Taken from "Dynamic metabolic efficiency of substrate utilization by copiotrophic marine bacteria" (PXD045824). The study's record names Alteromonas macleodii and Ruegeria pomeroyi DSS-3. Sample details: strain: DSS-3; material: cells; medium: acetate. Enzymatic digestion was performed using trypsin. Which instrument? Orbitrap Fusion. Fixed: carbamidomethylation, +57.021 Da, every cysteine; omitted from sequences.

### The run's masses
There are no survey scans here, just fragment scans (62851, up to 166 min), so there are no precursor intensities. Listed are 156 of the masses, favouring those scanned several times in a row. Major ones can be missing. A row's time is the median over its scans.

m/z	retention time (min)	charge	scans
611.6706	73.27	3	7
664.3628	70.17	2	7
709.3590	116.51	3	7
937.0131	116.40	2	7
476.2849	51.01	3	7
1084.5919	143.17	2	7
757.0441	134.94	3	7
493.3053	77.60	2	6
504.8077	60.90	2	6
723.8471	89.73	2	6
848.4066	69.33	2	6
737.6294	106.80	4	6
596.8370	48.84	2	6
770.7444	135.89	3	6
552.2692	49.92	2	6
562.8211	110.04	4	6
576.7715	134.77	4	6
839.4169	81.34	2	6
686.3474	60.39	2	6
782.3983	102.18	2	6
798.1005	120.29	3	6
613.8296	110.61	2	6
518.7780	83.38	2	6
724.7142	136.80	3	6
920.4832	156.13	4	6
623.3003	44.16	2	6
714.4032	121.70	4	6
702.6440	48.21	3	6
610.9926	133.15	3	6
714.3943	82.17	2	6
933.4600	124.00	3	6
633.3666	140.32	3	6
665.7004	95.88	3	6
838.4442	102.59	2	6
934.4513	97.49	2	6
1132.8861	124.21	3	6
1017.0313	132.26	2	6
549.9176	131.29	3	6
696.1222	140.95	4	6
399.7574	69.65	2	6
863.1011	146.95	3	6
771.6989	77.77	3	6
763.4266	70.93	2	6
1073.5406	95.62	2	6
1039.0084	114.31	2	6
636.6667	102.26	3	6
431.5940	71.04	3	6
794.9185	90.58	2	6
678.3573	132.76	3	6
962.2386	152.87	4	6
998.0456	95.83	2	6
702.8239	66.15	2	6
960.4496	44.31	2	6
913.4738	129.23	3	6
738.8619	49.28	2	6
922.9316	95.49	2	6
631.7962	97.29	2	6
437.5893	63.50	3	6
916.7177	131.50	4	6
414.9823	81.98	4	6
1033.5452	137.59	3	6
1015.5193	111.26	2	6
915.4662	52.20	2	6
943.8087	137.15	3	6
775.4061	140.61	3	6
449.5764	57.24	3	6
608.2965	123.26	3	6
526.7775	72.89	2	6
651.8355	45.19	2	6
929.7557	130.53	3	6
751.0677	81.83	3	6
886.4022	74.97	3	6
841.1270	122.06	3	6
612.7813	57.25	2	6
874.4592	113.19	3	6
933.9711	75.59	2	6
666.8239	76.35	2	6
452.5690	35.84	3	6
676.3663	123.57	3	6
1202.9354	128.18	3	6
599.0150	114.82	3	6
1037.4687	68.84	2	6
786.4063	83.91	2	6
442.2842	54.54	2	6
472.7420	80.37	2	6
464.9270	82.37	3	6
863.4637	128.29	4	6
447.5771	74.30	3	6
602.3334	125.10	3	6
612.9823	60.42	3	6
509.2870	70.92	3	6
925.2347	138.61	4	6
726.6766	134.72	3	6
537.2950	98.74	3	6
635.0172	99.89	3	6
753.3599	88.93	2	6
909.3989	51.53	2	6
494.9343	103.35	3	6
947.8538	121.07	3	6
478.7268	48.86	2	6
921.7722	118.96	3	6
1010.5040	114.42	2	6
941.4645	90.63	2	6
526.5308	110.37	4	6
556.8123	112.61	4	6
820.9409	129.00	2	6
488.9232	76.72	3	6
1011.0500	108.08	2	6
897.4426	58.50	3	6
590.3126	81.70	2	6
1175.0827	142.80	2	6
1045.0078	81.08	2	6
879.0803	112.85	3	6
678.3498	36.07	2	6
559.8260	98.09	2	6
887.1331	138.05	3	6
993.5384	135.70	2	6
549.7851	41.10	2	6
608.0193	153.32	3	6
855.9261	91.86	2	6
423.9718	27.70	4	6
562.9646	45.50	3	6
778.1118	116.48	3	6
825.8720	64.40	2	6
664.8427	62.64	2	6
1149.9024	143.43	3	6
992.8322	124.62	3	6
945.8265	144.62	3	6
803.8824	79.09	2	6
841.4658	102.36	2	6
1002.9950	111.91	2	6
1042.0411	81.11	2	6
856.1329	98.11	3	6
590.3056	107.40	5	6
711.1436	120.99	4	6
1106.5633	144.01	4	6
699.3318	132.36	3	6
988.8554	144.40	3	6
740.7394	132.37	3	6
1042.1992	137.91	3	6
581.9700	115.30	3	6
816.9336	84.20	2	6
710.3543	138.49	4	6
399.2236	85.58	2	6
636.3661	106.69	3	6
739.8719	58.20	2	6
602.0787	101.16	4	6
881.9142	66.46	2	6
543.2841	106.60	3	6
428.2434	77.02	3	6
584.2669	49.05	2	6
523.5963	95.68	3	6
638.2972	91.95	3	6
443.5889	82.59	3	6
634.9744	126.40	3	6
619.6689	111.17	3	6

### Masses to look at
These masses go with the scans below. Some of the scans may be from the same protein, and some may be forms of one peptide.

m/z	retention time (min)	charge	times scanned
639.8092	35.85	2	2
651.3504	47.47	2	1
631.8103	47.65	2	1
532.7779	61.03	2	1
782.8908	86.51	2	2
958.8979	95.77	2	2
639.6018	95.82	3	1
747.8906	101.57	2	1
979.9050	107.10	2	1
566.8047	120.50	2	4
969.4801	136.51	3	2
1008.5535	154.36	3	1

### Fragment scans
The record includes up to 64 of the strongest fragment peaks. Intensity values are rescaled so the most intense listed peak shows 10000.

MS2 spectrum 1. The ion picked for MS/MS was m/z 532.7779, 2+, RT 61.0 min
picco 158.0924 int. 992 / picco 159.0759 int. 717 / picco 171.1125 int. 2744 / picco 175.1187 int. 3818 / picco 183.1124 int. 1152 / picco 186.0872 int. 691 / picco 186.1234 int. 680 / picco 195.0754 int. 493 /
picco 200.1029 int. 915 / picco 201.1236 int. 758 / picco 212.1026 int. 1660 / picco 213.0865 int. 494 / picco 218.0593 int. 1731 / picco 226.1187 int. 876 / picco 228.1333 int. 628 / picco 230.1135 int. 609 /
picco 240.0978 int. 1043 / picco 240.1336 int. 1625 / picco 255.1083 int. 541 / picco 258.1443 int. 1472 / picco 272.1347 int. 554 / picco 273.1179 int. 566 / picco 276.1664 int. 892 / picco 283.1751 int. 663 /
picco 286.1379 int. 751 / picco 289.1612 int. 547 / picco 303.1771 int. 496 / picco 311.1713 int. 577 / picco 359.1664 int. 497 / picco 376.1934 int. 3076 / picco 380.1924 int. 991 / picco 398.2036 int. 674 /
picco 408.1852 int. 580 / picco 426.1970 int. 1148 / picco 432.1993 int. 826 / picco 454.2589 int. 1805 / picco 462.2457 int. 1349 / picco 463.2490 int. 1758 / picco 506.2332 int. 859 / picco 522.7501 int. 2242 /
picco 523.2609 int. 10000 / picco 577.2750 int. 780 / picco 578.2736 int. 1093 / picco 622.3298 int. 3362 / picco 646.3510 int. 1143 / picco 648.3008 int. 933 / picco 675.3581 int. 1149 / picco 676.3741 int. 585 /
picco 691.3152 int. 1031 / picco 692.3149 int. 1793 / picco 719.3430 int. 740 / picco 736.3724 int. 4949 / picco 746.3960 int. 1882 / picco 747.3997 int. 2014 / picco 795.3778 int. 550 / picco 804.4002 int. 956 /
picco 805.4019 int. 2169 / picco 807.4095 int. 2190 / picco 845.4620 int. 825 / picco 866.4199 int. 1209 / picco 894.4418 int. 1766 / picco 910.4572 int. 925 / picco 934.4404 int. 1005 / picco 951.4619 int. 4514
Peak identities:
175.1187 → y1 +R
289.1612 → y2 +N
376.1934 → y3 +S
523.2609 → y4 +F
622.3298 → y5 +V
736.3724 → y6 +N
807.4095 → y7 +A
894.4418 → y8 +S
951.4619 → y9 +G
171.1125 → b2 +LG
258.1443 → b3 +S
158.0924 → y1-NH3
272.1347 → y2-NH3
359.1664 → y3-NH3
506.2332 → y4-NH3
719.3430 → y6-NH3
934.4404 → y9-NH3
240.1336 → b3-H2O
311.1713 → b4-H2O
426.1970 → b5-NH3
159.0759 → internal SA
186.0872 → internal AN
255.1083 → internal SAN-H2O
273.1179 → internal SAN
Suggested sequence: LGSANVFSNR
Est. probability: 99%
Likely co-fragmented peptide: QELNDWTR (2+, m/z 531.25): y2 276.1664, y3 462.2457, y4 577.2750, y5 691.3152, y6 804.4002

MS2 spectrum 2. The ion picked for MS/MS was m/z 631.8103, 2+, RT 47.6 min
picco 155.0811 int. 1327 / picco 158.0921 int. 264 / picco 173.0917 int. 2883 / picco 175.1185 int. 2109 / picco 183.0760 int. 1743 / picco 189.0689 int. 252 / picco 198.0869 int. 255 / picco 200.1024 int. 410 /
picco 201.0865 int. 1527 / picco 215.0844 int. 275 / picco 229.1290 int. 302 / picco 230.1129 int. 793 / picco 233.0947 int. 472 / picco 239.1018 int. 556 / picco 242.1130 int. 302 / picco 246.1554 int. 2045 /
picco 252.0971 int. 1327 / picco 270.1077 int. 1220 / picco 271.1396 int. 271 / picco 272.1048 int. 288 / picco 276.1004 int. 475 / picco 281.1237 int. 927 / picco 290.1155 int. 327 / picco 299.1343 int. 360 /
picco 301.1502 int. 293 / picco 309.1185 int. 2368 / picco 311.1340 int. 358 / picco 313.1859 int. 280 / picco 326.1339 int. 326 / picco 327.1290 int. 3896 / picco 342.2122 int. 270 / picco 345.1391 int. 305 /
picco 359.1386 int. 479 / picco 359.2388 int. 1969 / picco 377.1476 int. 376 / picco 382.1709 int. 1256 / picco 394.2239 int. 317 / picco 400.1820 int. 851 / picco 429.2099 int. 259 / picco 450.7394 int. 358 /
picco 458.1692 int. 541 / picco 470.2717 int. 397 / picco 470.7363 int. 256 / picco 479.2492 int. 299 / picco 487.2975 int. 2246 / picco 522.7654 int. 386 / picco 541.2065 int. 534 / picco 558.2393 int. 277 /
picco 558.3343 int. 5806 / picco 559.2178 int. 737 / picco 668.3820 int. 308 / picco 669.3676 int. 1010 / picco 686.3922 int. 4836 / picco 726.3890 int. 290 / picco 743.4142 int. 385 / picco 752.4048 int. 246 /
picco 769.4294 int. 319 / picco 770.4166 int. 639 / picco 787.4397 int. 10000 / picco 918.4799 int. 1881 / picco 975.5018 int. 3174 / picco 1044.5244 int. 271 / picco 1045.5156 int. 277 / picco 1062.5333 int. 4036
Peak identities:
175.1185 → y1 +R
246.1554 → y2 +A
359.2388 → y3 +L
487.2975 → y4 +Q
558.3343 → y5 +A
686.3922 → y6 +Q
787.4397 → y7 +T
394.2239 → y7^2
918.4799 → y8 +M
975.5018 → y9 +G
1062.5333 → y10 +S
201.0865 → b2 +EA
345.1391 → b4 +SG
158.0921 → y1-NH3
229.1290 → y2-NH3
342.2122 → y3-NH3
470.2717 → y4-NH3
669.3676 → y6-NH3
769.4294 → y7-H2O
770.4166 → y7-NH3
450.7394 → y8-H2O^2
479.2492 → y9-H2O^2
1044.5244 → y10-H2O
1045.5156 → y10-NH3
522.7654 → y10-H2O^2
183.0760 → b2-H2O
270.1077 → b3-H2O
327.1290 → b4-H2O
458.1692 → b5-H2O
559.2178 → b6-H2O
173.0917 → a2
189.0689 → internal GM
200.1024 → internal QA
215.0844 → internal MT-H2O
230.1129 → internal TQ
233.0947 → internal MT
272.1048 → internal GMT-H2O
276.1004 → internal SGM
290.1155 → internal GMT
301.1502 → internal TQA
313.1859 → internal AQL
377.1476 → internal SGMT
429.2099 → internal TQAQ
Suggested sequence: EASGMTQAQLAR
Est. probability: 99%

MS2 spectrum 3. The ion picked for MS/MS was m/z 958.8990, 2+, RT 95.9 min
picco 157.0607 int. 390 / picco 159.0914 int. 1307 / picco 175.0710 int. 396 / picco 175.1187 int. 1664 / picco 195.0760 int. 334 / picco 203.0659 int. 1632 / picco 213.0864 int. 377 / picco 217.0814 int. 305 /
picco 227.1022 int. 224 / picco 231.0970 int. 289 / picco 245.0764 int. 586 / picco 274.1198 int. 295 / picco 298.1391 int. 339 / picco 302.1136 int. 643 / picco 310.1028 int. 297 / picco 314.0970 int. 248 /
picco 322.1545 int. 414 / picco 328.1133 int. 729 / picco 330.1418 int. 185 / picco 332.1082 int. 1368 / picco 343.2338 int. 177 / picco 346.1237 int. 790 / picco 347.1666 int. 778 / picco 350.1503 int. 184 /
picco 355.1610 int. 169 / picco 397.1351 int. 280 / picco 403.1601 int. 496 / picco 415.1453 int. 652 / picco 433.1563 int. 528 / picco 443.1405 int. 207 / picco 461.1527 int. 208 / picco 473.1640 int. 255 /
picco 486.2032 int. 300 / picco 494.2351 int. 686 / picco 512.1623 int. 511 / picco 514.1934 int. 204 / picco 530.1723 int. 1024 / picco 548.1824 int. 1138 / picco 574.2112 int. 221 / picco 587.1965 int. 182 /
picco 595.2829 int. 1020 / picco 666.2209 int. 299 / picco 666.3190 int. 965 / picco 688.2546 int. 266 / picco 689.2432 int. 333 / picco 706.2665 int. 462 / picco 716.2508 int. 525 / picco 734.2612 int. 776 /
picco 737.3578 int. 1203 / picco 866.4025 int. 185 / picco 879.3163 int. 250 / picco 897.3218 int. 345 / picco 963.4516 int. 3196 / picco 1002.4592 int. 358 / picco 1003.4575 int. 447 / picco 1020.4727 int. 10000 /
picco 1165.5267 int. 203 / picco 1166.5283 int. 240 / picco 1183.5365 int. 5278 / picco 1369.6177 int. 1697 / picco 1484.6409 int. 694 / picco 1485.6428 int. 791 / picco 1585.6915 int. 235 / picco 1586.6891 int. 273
Peak identities:
175.1187 → y1 +R
347.1666 → y3 +GD
494.2351 → y4 +F
595.2829 → y5 +T
666.3190 → y6 +A
737.3578 → y7 +A
866.4025 → y8 +E
963.4516 → y9 +P
1020.4727 → y10 +G
1183.5365 → y11 +Y
1369.6177 → y12 +W
1484.6409 → y13 +D
1585.6915 → y14 +T
203.0659 → b2 +SD
332.1082 → b3 +E
433.1563 → b4 +T
548.1824 → b5 +D
734.2612 → b6 +W
897.3218 → b7 +Y
330.1418 → y3-NH3
1002.4592 → y10-H2O
1165.5267 → y11-H2O
314.0970 → b3-H2O
415.1453 → b4-H2O
530.1723 → b5-H2O
716.2508 → b6-H2O
879.3163 → b7-H2O
175.0710 → a2
706.2665 → a6
213.0864 → internal ET-H2O
217.0814 → internal TD
227.1022 → internal PE
231.0970 → internal ET
245.0764 → internal DE
274.1198 → internal DW-CO
298.1391 → internal PEA
302.1136 → internal DW
322.1545 → internal WY-CO
328.1133 → internal DET-H2O
346.1237 → internal DET
350.1503 → internal WY
355.1610 → internal GPEA
403.1601 → internal TDW
461.1527 → internal DETD
159.0914 → immonium W
1003.4575 → y10-H2O iso1
1166.5283 → y11-H2O iso1
1485.6428 → y13 iso1
1586.6891 → y14 iso1
Suggested sequence: SDETDWYGPEAATFGDR
Est. probability: 99%

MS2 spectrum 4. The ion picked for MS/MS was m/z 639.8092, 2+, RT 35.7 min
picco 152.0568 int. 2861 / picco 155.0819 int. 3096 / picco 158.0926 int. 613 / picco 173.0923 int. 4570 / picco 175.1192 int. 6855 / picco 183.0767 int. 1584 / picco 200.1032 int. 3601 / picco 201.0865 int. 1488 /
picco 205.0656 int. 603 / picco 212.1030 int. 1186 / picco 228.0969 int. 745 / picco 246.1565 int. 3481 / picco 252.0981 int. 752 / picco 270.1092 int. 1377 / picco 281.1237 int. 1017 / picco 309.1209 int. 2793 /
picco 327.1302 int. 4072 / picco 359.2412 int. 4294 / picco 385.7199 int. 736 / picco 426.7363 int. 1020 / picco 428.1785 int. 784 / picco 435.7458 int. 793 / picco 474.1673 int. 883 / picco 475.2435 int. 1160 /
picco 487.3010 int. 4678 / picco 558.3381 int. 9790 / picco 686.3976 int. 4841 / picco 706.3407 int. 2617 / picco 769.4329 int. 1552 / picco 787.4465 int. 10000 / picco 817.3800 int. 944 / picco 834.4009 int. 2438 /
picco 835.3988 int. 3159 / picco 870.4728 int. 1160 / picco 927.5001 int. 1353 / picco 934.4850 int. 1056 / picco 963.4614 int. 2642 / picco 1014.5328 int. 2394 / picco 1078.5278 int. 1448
Compared with scan 2, this peptide measures about 16.00 Da heavier. The peaks in common include that scan's b2, y1, y2, y3, y4, y5, y6 and y7. Shifted by that mass: scan 2's y8 to 934.4850, y10 to 1078.5278.
Peak identities:
175.1192 → y1 +R
246.1565 → y2 +A
359.2412 → y3 +L
487.3010 → y4 +Q
558.3381 → y5 +A
686.3976 → y6 +Q
787.4465 → y7 +T
934.4850 → y8 +M(ox)
1078.5278 → y10 +SG
201.0865 → b2 +EA
158.0926 → y1-NH3
769.4329 → y7-H2O
927.5001 → y9-CH4SO
1014.5328 → y10-CH4SO
183.0767 → b2-H2O
270.1092 → b3-H2O
327.1302 → b4-H2O
428.1785 → b5-CH4SO
474.1673 → b5-H2O
173.0923 → a2
200.1032 → internal QA
205.0656 → internal GM(ox)
Suggested sequence: EASGM(ox)TQAQLAR
Est. probability: 99%

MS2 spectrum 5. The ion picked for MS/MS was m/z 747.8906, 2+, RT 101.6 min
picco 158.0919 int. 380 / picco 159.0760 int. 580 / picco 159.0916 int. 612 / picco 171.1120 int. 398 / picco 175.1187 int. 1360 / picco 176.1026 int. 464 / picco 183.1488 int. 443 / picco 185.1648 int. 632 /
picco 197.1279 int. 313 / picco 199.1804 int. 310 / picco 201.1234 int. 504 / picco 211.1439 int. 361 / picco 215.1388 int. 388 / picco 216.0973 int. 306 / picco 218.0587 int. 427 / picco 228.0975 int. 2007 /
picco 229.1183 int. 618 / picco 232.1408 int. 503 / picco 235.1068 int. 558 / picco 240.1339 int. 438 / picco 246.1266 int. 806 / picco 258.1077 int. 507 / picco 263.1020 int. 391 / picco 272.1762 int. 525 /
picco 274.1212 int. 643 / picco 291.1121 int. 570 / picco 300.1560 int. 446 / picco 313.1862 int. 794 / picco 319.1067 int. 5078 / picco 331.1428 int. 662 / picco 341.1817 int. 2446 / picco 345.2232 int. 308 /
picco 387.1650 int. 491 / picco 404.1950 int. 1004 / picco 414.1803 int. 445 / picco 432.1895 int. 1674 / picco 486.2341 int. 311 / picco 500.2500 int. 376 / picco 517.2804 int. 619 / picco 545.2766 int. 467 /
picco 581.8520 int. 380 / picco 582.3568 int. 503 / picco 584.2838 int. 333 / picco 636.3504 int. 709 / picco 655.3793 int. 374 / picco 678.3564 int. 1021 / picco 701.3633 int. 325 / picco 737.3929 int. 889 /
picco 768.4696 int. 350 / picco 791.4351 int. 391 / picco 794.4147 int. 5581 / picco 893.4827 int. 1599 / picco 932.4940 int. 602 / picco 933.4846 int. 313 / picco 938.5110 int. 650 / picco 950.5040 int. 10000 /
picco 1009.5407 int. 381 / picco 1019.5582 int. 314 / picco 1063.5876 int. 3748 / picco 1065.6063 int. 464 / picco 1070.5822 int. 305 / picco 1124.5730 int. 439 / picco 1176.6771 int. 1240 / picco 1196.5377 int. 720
Peak identities:
175.1187 → y1 +R
232.1408 → y2 +G
345.2232 → y3 +L
636.3504 → y6 +GSF
737.3929 → y7 +T
794.4147 → y8 +G
893.4827 → y9 +V
950.5040 → y10 +G
1063.5876 → y11 +I
1176.6771 → y12 +L
159.0760 → b2 +TG
319.1067 → b3 +C
432.1895 → b4 +L
545.2766 → b5 +I
701.3633 → b7 +GV
158.0919 → y1-NH3
932.4940 → y10-H2O
933.4846 → y10-NH3
414.1803 → b4-H2O
584.2838 → b6-H2O
291.1121 → a3
404.1950 → a4
517.2804 → a5
171.1120 → internal IG
216.0973 → internal GTG
218.0587 → internal GC
235.1068 → internal SF
246.1266 → internal CL-CO
274.1212 → internal CL
331.1428 → internal GCL
Suggested sequence: TGCLIGVGTGSFLGR
Est. probability: 99%

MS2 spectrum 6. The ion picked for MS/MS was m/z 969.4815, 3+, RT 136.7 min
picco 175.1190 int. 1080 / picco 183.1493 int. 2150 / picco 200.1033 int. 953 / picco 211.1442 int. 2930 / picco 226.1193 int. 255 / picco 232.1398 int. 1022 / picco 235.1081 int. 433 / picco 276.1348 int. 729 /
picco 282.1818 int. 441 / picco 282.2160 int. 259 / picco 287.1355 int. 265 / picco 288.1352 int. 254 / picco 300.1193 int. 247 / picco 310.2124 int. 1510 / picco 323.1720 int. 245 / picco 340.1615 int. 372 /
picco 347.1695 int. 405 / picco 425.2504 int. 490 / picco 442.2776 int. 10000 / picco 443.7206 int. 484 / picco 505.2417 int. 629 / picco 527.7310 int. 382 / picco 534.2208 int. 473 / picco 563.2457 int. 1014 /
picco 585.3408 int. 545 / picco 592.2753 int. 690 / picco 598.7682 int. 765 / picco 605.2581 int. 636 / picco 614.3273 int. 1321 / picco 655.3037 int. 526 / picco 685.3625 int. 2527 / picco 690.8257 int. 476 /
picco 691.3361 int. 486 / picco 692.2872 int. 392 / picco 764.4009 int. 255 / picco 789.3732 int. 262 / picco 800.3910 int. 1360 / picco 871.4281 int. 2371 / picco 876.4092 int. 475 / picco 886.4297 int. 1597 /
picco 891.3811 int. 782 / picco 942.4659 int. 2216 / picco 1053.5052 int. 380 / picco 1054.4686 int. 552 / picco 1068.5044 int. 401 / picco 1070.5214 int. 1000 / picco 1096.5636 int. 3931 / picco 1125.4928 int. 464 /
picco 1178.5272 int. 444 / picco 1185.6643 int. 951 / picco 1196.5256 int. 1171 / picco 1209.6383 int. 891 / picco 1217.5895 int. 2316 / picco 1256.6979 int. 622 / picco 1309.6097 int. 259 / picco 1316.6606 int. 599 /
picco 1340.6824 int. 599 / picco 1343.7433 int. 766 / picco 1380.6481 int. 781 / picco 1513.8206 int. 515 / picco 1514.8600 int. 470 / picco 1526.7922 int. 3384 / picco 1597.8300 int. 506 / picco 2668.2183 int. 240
Peak identities:
175.1190 → y1 +R
232.1398 → y2 +G
442.2776 → y4 +PL
614.3273 → y6 +GD
685.3625 → y7 +A
800.3910 → y8 +D
871.4281 → y9 +A
942.4659 → y10 +A
1070.5214 → y11 +Q
1217.5895 → y12 +F
1316.6606 → y13 +V
1526.7922 → y15 +PL
1597.8300 → y16 +A
235.1081 → b2 +FS
505.2417 → b5 +AQA
592.2753 → b6 +S
891.3811 → b9 +PSD
1125.4928 → b11 +YA
1196.5256 → b12 +A
1309.6097 → b13 +L
1380.6481 → b14 +A
425.2504 → y4-NH3
1053.5052 → y11-NH3
288.1352 → b3-H2O
183.1493 → internal PL-CO
200.1033 → internal AQ
211.1442 → internal PL
276.1348 → internal FQ
282.1818 → internal LAP
287.1355 → internal SAQ
300.1193 → internal PSD
310.2124 → internal PLV
347.1695 → internal FQA
534.2208 → internal PSDYA
585.3408 → internal PLVFQ
605.2581 → internal PSDYAA
Suggested sequence: FSAQASPSDYAALAPLVFQAADAGDPLGR
Est. probability: 99%

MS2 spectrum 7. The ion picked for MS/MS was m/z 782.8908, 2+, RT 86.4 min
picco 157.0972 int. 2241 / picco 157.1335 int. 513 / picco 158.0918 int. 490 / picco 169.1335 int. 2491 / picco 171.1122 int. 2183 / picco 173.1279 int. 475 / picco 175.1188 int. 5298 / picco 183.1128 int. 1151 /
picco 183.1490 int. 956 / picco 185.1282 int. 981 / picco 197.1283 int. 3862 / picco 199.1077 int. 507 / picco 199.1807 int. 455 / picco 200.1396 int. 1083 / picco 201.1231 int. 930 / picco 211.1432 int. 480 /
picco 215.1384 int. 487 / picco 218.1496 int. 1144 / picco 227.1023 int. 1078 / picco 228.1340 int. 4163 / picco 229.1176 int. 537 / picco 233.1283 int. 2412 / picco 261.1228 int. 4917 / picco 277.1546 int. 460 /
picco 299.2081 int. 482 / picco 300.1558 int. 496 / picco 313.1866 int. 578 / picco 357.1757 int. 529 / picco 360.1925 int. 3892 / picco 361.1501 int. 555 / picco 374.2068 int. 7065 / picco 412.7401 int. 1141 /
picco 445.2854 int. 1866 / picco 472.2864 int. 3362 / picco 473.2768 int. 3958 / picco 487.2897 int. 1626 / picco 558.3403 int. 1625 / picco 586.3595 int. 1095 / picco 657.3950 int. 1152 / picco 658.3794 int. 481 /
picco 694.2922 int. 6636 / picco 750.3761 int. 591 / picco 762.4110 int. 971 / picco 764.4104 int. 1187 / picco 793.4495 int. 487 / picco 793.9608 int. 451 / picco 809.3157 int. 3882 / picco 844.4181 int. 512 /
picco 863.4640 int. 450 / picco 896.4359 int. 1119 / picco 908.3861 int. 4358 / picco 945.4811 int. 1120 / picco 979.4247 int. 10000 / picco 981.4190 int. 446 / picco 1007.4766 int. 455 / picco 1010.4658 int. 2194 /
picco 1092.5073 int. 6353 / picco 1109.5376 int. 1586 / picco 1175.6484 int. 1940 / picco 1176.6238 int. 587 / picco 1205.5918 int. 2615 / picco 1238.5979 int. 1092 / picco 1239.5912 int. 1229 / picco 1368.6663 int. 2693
Peak identities:
175.1188 → y1 +R
694.2922 → y7
809.3157 → y8 +D
908.3861 → y9 +V
979.4247 → y10 +A
1092.5073 → y11 +I
1205.5918 → y12 +L
1368.6663 → y13 +Y
197.1283 → b2 +VP
360.1925 → b3 +Y
473.2768 → b4 +L
586.3595 → b5 +I
657.3950 → b6 +A
158.0918 → y1-NH3
169.1335 → a2
157.1335 → internal IA-CO
171.1122 → internal AV
185.1282 → internal IA
233.1283 → internal PY-CO
261.1228 → internal PY
277.1546 → internal YL
374.2068 → internal PYL
487.2897 → internal PYLI
Suggested sequence: VPYLIAVDGGGTSCR
Est. probability: 99%

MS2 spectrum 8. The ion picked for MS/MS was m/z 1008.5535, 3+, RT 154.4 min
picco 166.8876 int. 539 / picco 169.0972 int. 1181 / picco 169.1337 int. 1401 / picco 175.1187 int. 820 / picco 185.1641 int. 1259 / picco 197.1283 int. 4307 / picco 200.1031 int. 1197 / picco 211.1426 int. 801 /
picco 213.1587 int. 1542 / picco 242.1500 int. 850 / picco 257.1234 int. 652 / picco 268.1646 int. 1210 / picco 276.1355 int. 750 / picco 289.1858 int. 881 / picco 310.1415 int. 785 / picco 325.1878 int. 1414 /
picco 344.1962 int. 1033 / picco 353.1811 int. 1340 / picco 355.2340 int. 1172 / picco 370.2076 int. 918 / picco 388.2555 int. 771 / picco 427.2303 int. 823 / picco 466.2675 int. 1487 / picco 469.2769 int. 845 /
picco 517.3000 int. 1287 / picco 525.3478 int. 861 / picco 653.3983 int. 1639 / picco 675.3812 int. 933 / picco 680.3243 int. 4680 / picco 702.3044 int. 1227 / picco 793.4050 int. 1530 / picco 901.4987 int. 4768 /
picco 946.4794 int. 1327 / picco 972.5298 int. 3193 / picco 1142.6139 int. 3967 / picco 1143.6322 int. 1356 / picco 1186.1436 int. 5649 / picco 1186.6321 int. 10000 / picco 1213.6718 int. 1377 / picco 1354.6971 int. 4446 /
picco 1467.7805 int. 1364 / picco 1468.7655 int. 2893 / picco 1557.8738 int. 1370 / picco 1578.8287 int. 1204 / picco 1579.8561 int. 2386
Peak identities:
289.1858 → y3 +AAK
388.2555 → y4 +V
517.3000 → y5 +E
901.4987 → y9
972.5298 → y10 +A
1213.6718 → y13 +AGL
1186.1436 → y24^2
213.1587 → b2 +LV
653.3983 → b7
1354.6971 → b14
1467.7805 → b15 +I
466.2675 → b5-NH3
185.1641 → a2
242.1500 → internal AGL
257.1234 → internal QAG
268.1646 → internal GLP
276.1355 → internal FAG
344.1962 → internal PVF
370.2076 → internal VAQA
Suggested sequence: LVAQAGLPPDALADIPVFAGLAGVIDEVAAK plus a sodium ion in place of a proton (+21.982 Da), site not determined
Est. probability: 40%

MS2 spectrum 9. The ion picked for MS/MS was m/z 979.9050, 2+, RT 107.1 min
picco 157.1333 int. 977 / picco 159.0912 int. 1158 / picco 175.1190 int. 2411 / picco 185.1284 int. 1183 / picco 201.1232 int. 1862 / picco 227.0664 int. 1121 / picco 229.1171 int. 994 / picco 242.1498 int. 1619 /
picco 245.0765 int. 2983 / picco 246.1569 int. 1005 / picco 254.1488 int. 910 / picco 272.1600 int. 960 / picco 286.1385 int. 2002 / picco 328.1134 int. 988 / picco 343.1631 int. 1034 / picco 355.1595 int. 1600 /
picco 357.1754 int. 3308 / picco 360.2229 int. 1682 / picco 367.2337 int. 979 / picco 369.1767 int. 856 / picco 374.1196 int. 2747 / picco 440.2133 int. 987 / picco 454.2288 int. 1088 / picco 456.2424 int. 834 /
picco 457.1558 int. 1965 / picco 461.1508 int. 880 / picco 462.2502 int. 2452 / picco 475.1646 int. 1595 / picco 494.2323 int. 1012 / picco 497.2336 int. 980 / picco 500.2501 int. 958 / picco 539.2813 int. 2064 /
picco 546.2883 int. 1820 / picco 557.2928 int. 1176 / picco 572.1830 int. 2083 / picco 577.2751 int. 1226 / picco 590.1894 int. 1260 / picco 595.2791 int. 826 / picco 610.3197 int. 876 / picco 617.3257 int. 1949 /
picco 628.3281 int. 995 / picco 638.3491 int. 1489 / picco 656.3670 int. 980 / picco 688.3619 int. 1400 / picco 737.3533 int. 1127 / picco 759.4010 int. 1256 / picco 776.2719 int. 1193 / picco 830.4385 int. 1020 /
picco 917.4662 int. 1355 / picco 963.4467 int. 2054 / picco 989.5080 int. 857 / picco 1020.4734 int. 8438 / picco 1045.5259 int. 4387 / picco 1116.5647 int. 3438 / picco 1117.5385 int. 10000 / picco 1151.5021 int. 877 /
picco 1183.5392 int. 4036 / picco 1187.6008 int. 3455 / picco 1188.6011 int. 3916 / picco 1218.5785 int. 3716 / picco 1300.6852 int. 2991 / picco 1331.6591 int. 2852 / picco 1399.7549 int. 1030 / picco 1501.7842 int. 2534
Relative to scan 3, this peptide measures about 42.01 Da heavier. Recurring here: that scan's y1, y4, y5, y7, y9, y10 and y11. Shifted by that mass: scan 3's b2 to 245.0765, b3 to 374.1196, b4 to 475.1646, b5 to 590.1894, b6 to 776.2719.
Peak identities:
175.1190 → y1 +R
494.2323 → y4 +FGD
595.2791 → y5 +T
737.3533 → y7 +AA
963.4467 → y9 +PE
1020.4734 → y10 +G
1183.5392 → y11 +Y
245.0765 → b2 +(ac)-SD
374.1196 → b3 +E
475.1646 → b4 +T
590.1894 → b5 +D
776.2719 → b6 +W
577.2751 → y5-H2O
227.0664 → b2-H2O
457.1558 → b4-H2O
572.1830 → b5-H2O
355.1595 → internal GPEA
369.1767 → internal PEAA
461.1508 → internal DETD
159.0912 → immonium W
Suggested sequence: (ac)-SDETDWYGPEAATFGDR
Est. probability: 99%
Likely co-fragmented peptide: ALGDVTVLAAGASAAAAGEAAAK (2+, m/z 978.52): b2 185.1284, b3 242.1498, b4 357.1754, y4 360.2229, b5 456.2424, y6 546.2883, b6 557.2928, y7 617.3257, y8 688.3619, y9 759.4010, y10 830.4385, y11 917.4662, y13 1045.5259, y14 1116.5647, y15 1187.6008, y16 1300.6852, y17 1399.7549

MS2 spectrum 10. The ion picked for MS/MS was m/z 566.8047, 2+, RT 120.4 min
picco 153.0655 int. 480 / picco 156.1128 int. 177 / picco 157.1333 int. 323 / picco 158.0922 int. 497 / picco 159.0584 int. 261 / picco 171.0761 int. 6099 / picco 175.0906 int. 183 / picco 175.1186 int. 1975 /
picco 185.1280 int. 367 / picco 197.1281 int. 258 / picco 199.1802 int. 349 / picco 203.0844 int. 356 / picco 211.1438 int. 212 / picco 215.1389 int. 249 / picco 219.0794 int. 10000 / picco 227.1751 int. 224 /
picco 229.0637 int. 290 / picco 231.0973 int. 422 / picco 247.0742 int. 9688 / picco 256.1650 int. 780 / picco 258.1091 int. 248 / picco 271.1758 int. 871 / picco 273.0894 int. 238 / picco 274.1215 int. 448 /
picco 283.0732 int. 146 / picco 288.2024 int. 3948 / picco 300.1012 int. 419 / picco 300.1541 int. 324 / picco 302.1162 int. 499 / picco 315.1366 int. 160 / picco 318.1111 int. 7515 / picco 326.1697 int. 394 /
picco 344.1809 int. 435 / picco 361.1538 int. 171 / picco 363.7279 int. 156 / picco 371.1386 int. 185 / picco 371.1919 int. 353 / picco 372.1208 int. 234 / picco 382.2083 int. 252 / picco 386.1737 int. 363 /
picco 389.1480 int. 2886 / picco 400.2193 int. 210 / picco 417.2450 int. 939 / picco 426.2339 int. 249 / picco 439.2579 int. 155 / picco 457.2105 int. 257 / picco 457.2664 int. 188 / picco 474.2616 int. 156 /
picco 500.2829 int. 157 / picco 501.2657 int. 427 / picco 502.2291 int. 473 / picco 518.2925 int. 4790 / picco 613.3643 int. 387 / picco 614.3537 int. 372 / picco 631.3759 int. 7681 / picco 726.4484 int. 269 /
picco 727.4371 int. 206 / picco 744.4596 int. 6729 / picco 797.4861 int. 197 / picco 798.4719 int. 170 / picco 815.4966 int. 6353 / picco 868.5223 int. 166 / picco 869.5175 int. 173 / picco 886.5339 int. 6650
Peak identities:
175.1186 → y1 +R
288.2024 → y2 +L
417.2450 → y3 +E
518.2925 → y4 +T
631.3759 → y5 +L
744.4596 → y6 +L
815.4966 → y7 +A
886.5339 → y8 +A
247.0742 → b2 +DM
318.1111 → b3 +A
389.1480 → b4 +A
502.2291 → b5 +L
158.0922 → y1-NH3
271.1758 → y2-NH3
400.2193 → y3-NH3
500.2829 → y4-H2O
501.2657 → y4-NH3
613.3643 → y5-H2O
614.3537 → y5-NH3
726.4484 → y6-H2O
727.4371 → y6-NH3
363.7279 → y6-H2O^2
797.4861 → y7-H2O
798.4719 → y7-NH3
868.5223 → y8-H2O
229.0637 → b2-H2O
300.1012 → b3-H2O
371.1386 → b4-H2O
219.0794 → a2
361.1538 → a4
157.1333 → internal AL-CO
175.0906 → internal MA-CO
185.1280 → internal AL
197.1281 → internal LT-H2O
199.1802 → internal LL-CO
203.0844 → internal MA
215.1389 → internal LT
227.1751 → internal LL
231.0973 → internal TE
256.1650 → internal AAL
274.1215 → internal MAA
326.1697 → internal LTE-H2O
344.1809 → internal LTE
457.2664 → internal LLTE
Suggested sequence: DMAALLTELR
Est. probability: 99%

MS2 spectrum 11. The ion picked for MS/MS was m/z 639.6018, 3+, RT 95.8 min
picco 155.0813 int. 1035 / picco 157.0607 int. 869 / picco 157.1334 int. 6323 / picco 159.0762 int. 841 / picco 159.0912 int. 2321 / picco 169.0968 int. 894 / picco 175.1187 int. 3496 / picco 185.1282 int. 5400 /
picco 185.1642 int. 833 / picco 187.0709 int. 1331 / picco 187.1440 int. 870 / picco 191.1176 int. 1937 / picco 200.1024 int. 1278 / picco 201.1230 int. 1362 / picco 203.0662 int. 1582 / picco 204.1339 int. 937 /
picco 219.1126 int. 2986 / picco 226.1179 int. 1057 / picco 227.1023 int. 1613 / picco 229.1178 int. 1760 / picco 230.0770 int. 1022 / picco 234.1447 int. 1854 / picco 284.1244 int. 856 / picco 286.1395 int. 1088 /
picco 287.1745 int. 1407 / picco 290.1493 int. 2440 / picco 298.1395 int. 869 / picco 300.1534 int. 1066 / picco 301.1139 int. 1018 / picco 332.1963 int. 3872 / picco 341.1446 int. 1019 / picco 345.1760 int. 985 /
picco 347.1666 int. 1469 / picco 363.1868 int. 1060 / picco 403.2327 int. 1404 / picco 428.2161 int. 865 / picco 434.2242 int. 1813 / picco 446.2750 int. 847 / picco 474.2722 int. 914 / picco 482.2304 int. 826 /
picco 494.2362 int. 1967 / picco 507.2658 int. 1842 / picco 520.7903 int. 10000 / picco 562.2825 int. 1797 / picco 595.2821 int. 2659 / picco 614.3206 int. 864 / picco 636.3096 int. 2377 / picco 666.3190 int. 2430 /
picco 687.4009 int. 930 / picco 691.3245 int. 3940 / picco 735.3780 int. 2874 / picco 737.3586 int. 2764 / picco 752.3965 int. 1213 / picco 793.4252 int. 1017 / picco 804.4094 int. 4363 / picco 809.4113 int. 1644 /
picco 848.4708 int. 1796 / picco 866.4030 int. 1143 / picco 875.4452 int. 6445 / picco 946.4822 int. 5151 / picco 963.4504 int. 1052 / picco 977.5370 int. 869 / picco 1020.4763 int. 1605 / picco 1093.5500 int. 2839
The same neutral mass as scan 3, in a different charge state and at about the same time. The peaks in common include scan 3's y3, y4, y5, y6, y7, y8, y9 and y10.
Peak identities:
175.1187 → y1 +R
290.1493 → y2 +D
347.1666 → y3 +G
494.2362 → y4 +F
595.2821 → y5 +T
666.3190 → y6 +A
737.3586 → y7 +A
866.4030 → y8 +E
963.4504 → y9 +P
482.2304 → y9^2
1020.4763 → y10 +G
203.0662 → b2 +SD
284.1244 → internal GPE
298.1395 → internal PEA
159.0912 → immonium W
Suggested sequence: SDETDWYGPEAATFGDR
Est. probability: 99%
Likely co-fragmented peptide: ALFAALEQAESK (2+, m/z 639.34): b2 185.1282, y2 234.1447, b3 332.1963, y3 363.1868, b4 403.2327, y4 434.2242, b5 474.2722, y5 562.2825, y6 691.3245, y7 804.4094, y8 875.4452, y9 946.4822, y10 1093.5500

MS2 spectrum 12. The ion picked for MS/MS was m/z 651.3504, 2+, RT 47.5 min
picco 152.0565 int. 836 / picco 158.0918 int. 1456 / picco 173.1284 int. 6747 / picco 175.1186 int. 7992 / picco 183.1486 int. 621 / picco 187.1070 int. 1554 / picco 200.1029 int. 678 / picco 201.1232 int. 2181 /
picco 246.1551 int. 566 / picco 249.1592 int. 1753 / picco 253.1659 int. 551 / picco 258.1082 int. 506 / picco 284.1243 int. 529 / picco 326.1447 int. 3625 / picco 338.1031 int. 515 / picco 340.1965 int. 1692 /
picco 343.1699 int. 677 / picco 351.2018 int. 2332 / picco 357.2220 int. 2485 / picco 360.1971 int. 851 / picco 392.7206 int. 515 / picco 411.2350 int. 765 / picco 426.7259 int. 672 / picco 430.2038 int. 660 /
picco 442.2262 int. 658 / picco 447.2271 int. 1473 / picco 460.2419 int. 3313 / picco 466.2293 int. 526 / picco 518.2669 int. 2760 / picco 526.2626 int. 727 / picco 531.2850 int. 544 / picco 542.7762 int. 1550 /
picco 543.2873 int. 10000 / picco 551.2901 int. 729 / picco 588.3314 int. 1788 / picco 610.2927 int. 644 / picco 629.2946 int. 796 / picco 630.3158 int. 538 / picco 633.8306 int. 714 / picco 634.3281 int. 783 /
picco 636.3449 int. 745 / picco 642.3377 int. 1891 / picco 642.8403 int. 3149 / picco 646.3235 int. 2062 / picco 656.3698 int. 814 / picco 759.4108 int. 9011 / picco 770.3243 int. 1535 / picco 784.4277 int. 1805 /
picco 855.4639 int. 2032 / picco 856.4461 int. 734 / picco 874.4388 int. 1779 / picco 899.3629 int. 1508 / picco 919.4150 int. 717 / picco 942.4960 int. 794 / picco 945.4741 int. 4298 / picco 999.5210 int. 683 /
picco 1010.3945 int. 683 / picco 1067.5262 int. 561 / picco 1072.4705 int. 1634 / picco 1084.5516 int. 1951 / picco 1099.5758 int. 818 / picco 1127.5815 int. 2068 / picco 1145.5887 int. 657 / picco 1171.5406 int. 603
Peak identities:
175.1186 → y1 +R
360.1971 → y3 +GQ
447.2271 → y4 +S
518.2669 → y5 +A
646.3235 → y6 +Q
759.4108 → y7 +L
874.4388 → y8 +D
945.4741 → y9 +A
551.2901 → y10^2 +R
201.1232 → b2 +SL
357.2220 → b3 +R
543.2873 → b5 +AD
656.3698 → b6 +L
784.4277 → b7 +Q
392.7206 → b7^2
855.4639 → b8 +A
942.4960 → b9 +S
999.5210 → b10 +G
1127.5815 → b11 +Q
158.0918 → y1-NH3
343.1699 → y3-NH3
430.2038 → y4-NH3
629.2946 → y6-NH3
1084.5516 → y10-NH3
542.7762 → y10-NH3^2
340.1965 → b3-NH3
411.2350 → b4-NH3
526.2626 → b5-NH3
173.1284 → a2
1099.5758 → a11
642.3377 → p-H2O^2
642.8403 → p-NH3^2
200.1029 → internal QA
Suggested sequence: SLRADLQASGQR
Est. probability: 99%

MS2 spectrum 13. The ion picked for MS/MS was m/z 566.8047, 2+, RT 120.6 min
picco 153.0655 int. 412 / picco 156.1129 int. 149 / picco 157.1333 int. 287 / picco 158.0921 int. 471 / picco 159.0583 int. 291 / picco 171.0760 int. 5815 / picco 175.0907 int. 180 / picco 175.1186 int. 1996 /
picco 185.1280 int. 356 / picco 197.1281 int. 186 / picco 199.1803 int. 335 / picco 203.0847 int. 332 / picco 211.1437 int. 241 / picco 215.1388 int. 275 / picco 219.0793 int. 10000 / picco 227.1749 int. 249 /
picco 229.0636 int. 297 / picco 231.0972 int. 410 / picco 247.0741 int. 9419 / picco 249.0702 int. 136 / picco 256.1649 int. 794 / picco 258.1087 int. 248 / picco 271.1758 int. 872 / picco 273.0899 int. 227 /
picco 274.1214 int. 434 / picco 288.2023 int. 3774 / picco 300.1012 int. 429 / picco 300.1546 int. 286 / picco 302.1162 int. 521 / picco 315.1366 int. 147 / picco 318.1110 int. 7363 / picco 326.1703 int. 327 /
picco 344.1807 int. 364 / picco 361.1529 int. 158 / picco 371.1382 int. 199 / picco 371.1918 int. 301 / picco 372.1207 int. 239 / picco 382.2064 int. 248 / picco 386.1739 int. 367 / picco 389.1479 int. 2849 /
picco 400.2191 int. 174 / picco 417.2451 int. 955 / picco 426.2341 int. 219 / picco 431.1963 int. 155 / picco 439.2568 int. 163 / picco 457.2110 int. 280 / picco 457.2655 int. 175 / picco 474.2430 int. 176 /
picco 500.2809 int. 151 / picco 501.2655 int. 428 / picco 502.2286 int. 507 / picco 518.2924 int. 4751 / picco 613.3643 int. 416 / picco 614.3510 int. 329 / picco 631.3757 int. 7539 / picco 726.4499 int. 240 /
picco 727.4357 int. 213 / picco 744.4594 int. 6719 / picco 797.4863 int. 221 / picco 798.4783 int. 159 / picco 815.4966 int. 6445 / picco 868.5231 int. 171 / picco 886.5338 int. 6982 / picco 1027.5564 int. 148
The same precursor as scan 10 and at about the same time. The peaks in common include scan 10's y1, y2, y3, y4, y5, y6, y7 and y8.
Peak identities:
175.1186 → y1 +R
288.2023 → y2 +L
417.2451 → y3 +E
518.2924 → y4 +T
631.3757 → y5 +L
744.4594 → y6 +L
815.4966 → y7 +A
886.5338 → y8 +A
247.0741 → b2 +DM
318.1110 → b3 +A
389.1479 → b4 +A
502.2286 → b5 +L
158.0921 → y1-NH3
271.1758 → y2-NH3
400.2191 → y3-NH3
500.2809 → y4-H2O
501.2655 → y4-NH3
613.3643 → y5-H2O
614.3510 → y5-NH3
726.4499 → y6-H2O
727.4357 → y6-NH3
797.4863 → y7-H2O
868.5231 → y8-H2O
229.0636 → b2-H2O
300.1012 → b3-H2O
371.1382 → b4-H2O
219.0793 → a2
361.1529 → a4
157.1333 → internal AL-CO
175.0907 → internal MA-CO
185.1280 → internal AL
197.1281 → internal LT-H2O
199.1803 → internal LL-CO
203.0847 → internal MA
215.1388 → internal LT
227.1749 → internal LL
231.0972 → internal TE
256.1649 → internal AAL
274.1214 → internal MAA
326.1703 → internal LTE-H2O
344.1807 → internal LTE
457.2655 → internal LLTE
Suggested sequence: DMAALLTELR
Est. probability: 99%

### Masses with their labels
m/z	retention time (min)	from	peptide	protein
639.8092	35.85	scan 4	EASGM(ox)TQAQLAR	DNA-binding protein, putative (Q5LTZ5)
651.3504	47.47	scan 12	SLRADLQASGQR	DNA-binding protein, putative (Q5LTZ5)
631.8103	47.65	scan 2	EASGMTQAQLAR	DNA-binding protein, putative (Q5LTZ5)
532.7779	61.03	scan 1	LGSANVFSNR	BadF/BadG/BcrA/BcrD ATPase family protein (Q5LSC7)
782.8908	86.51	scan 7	VPYLIAVDGGGTSCR	BadF/BadG/BcrA/BcrD ATPase family protein (Q5LSC7)
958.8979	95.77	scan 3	SDETDWYGPEAATFGDR	DNA-binding protein, putative (Q5LTZ5)
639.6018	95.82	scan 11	SDETDWYGPEAATFGDR	DNA-binding protein, putative (Q5LTZ5)
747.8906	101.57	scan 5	TGCLIGVGTGSFLGR	BadF/BadG/BcrA/BcrD ATPase family protein (Q5LSC7)
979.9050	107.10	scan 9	(ac)-SDETDWYGPEAATFGDR	DNA-binding protein, putative (Q5LTZ5)
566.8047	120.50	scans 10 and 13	DMAALLTELR	DNA-binding protein, putative (Q5LTZ5)
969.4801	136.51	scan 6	FSAQASPSDYAALAPLVFQAADAGDPLGR	BadF/BadG/BcrA/BcrD ATPase family protein (Q5LSC7)
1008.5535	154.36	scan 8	LVAQAGLPPDALADIPVFAGLAGVIDEVAAK plus a sodium ion in place of a proton (+21.982 Da), site not determined (only a guess)	BadF/BadG/BcrA/BcrD ATPase family protein (Q5LSC7), if the peptide is right

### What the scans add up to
- Scans 1, 5, 6 and 7: 4 peptides of BadF/BadG/BcrA/BcrD ATPase family protein (SPO1841, Q5LSC7). These scans cover residues 6-20, 34-43, 116-130 and 194-222 of its 296 residues. Scan 8 may belong here too.
- Scans 2, 3, 4, 9, 10, 11, 12 and 13: 4 peptides of DNA-binding protein, putative (SPO1265, Q5LTZ5). These scans cover residues 2-18, 24-35 and 93-114 of its 130 residues.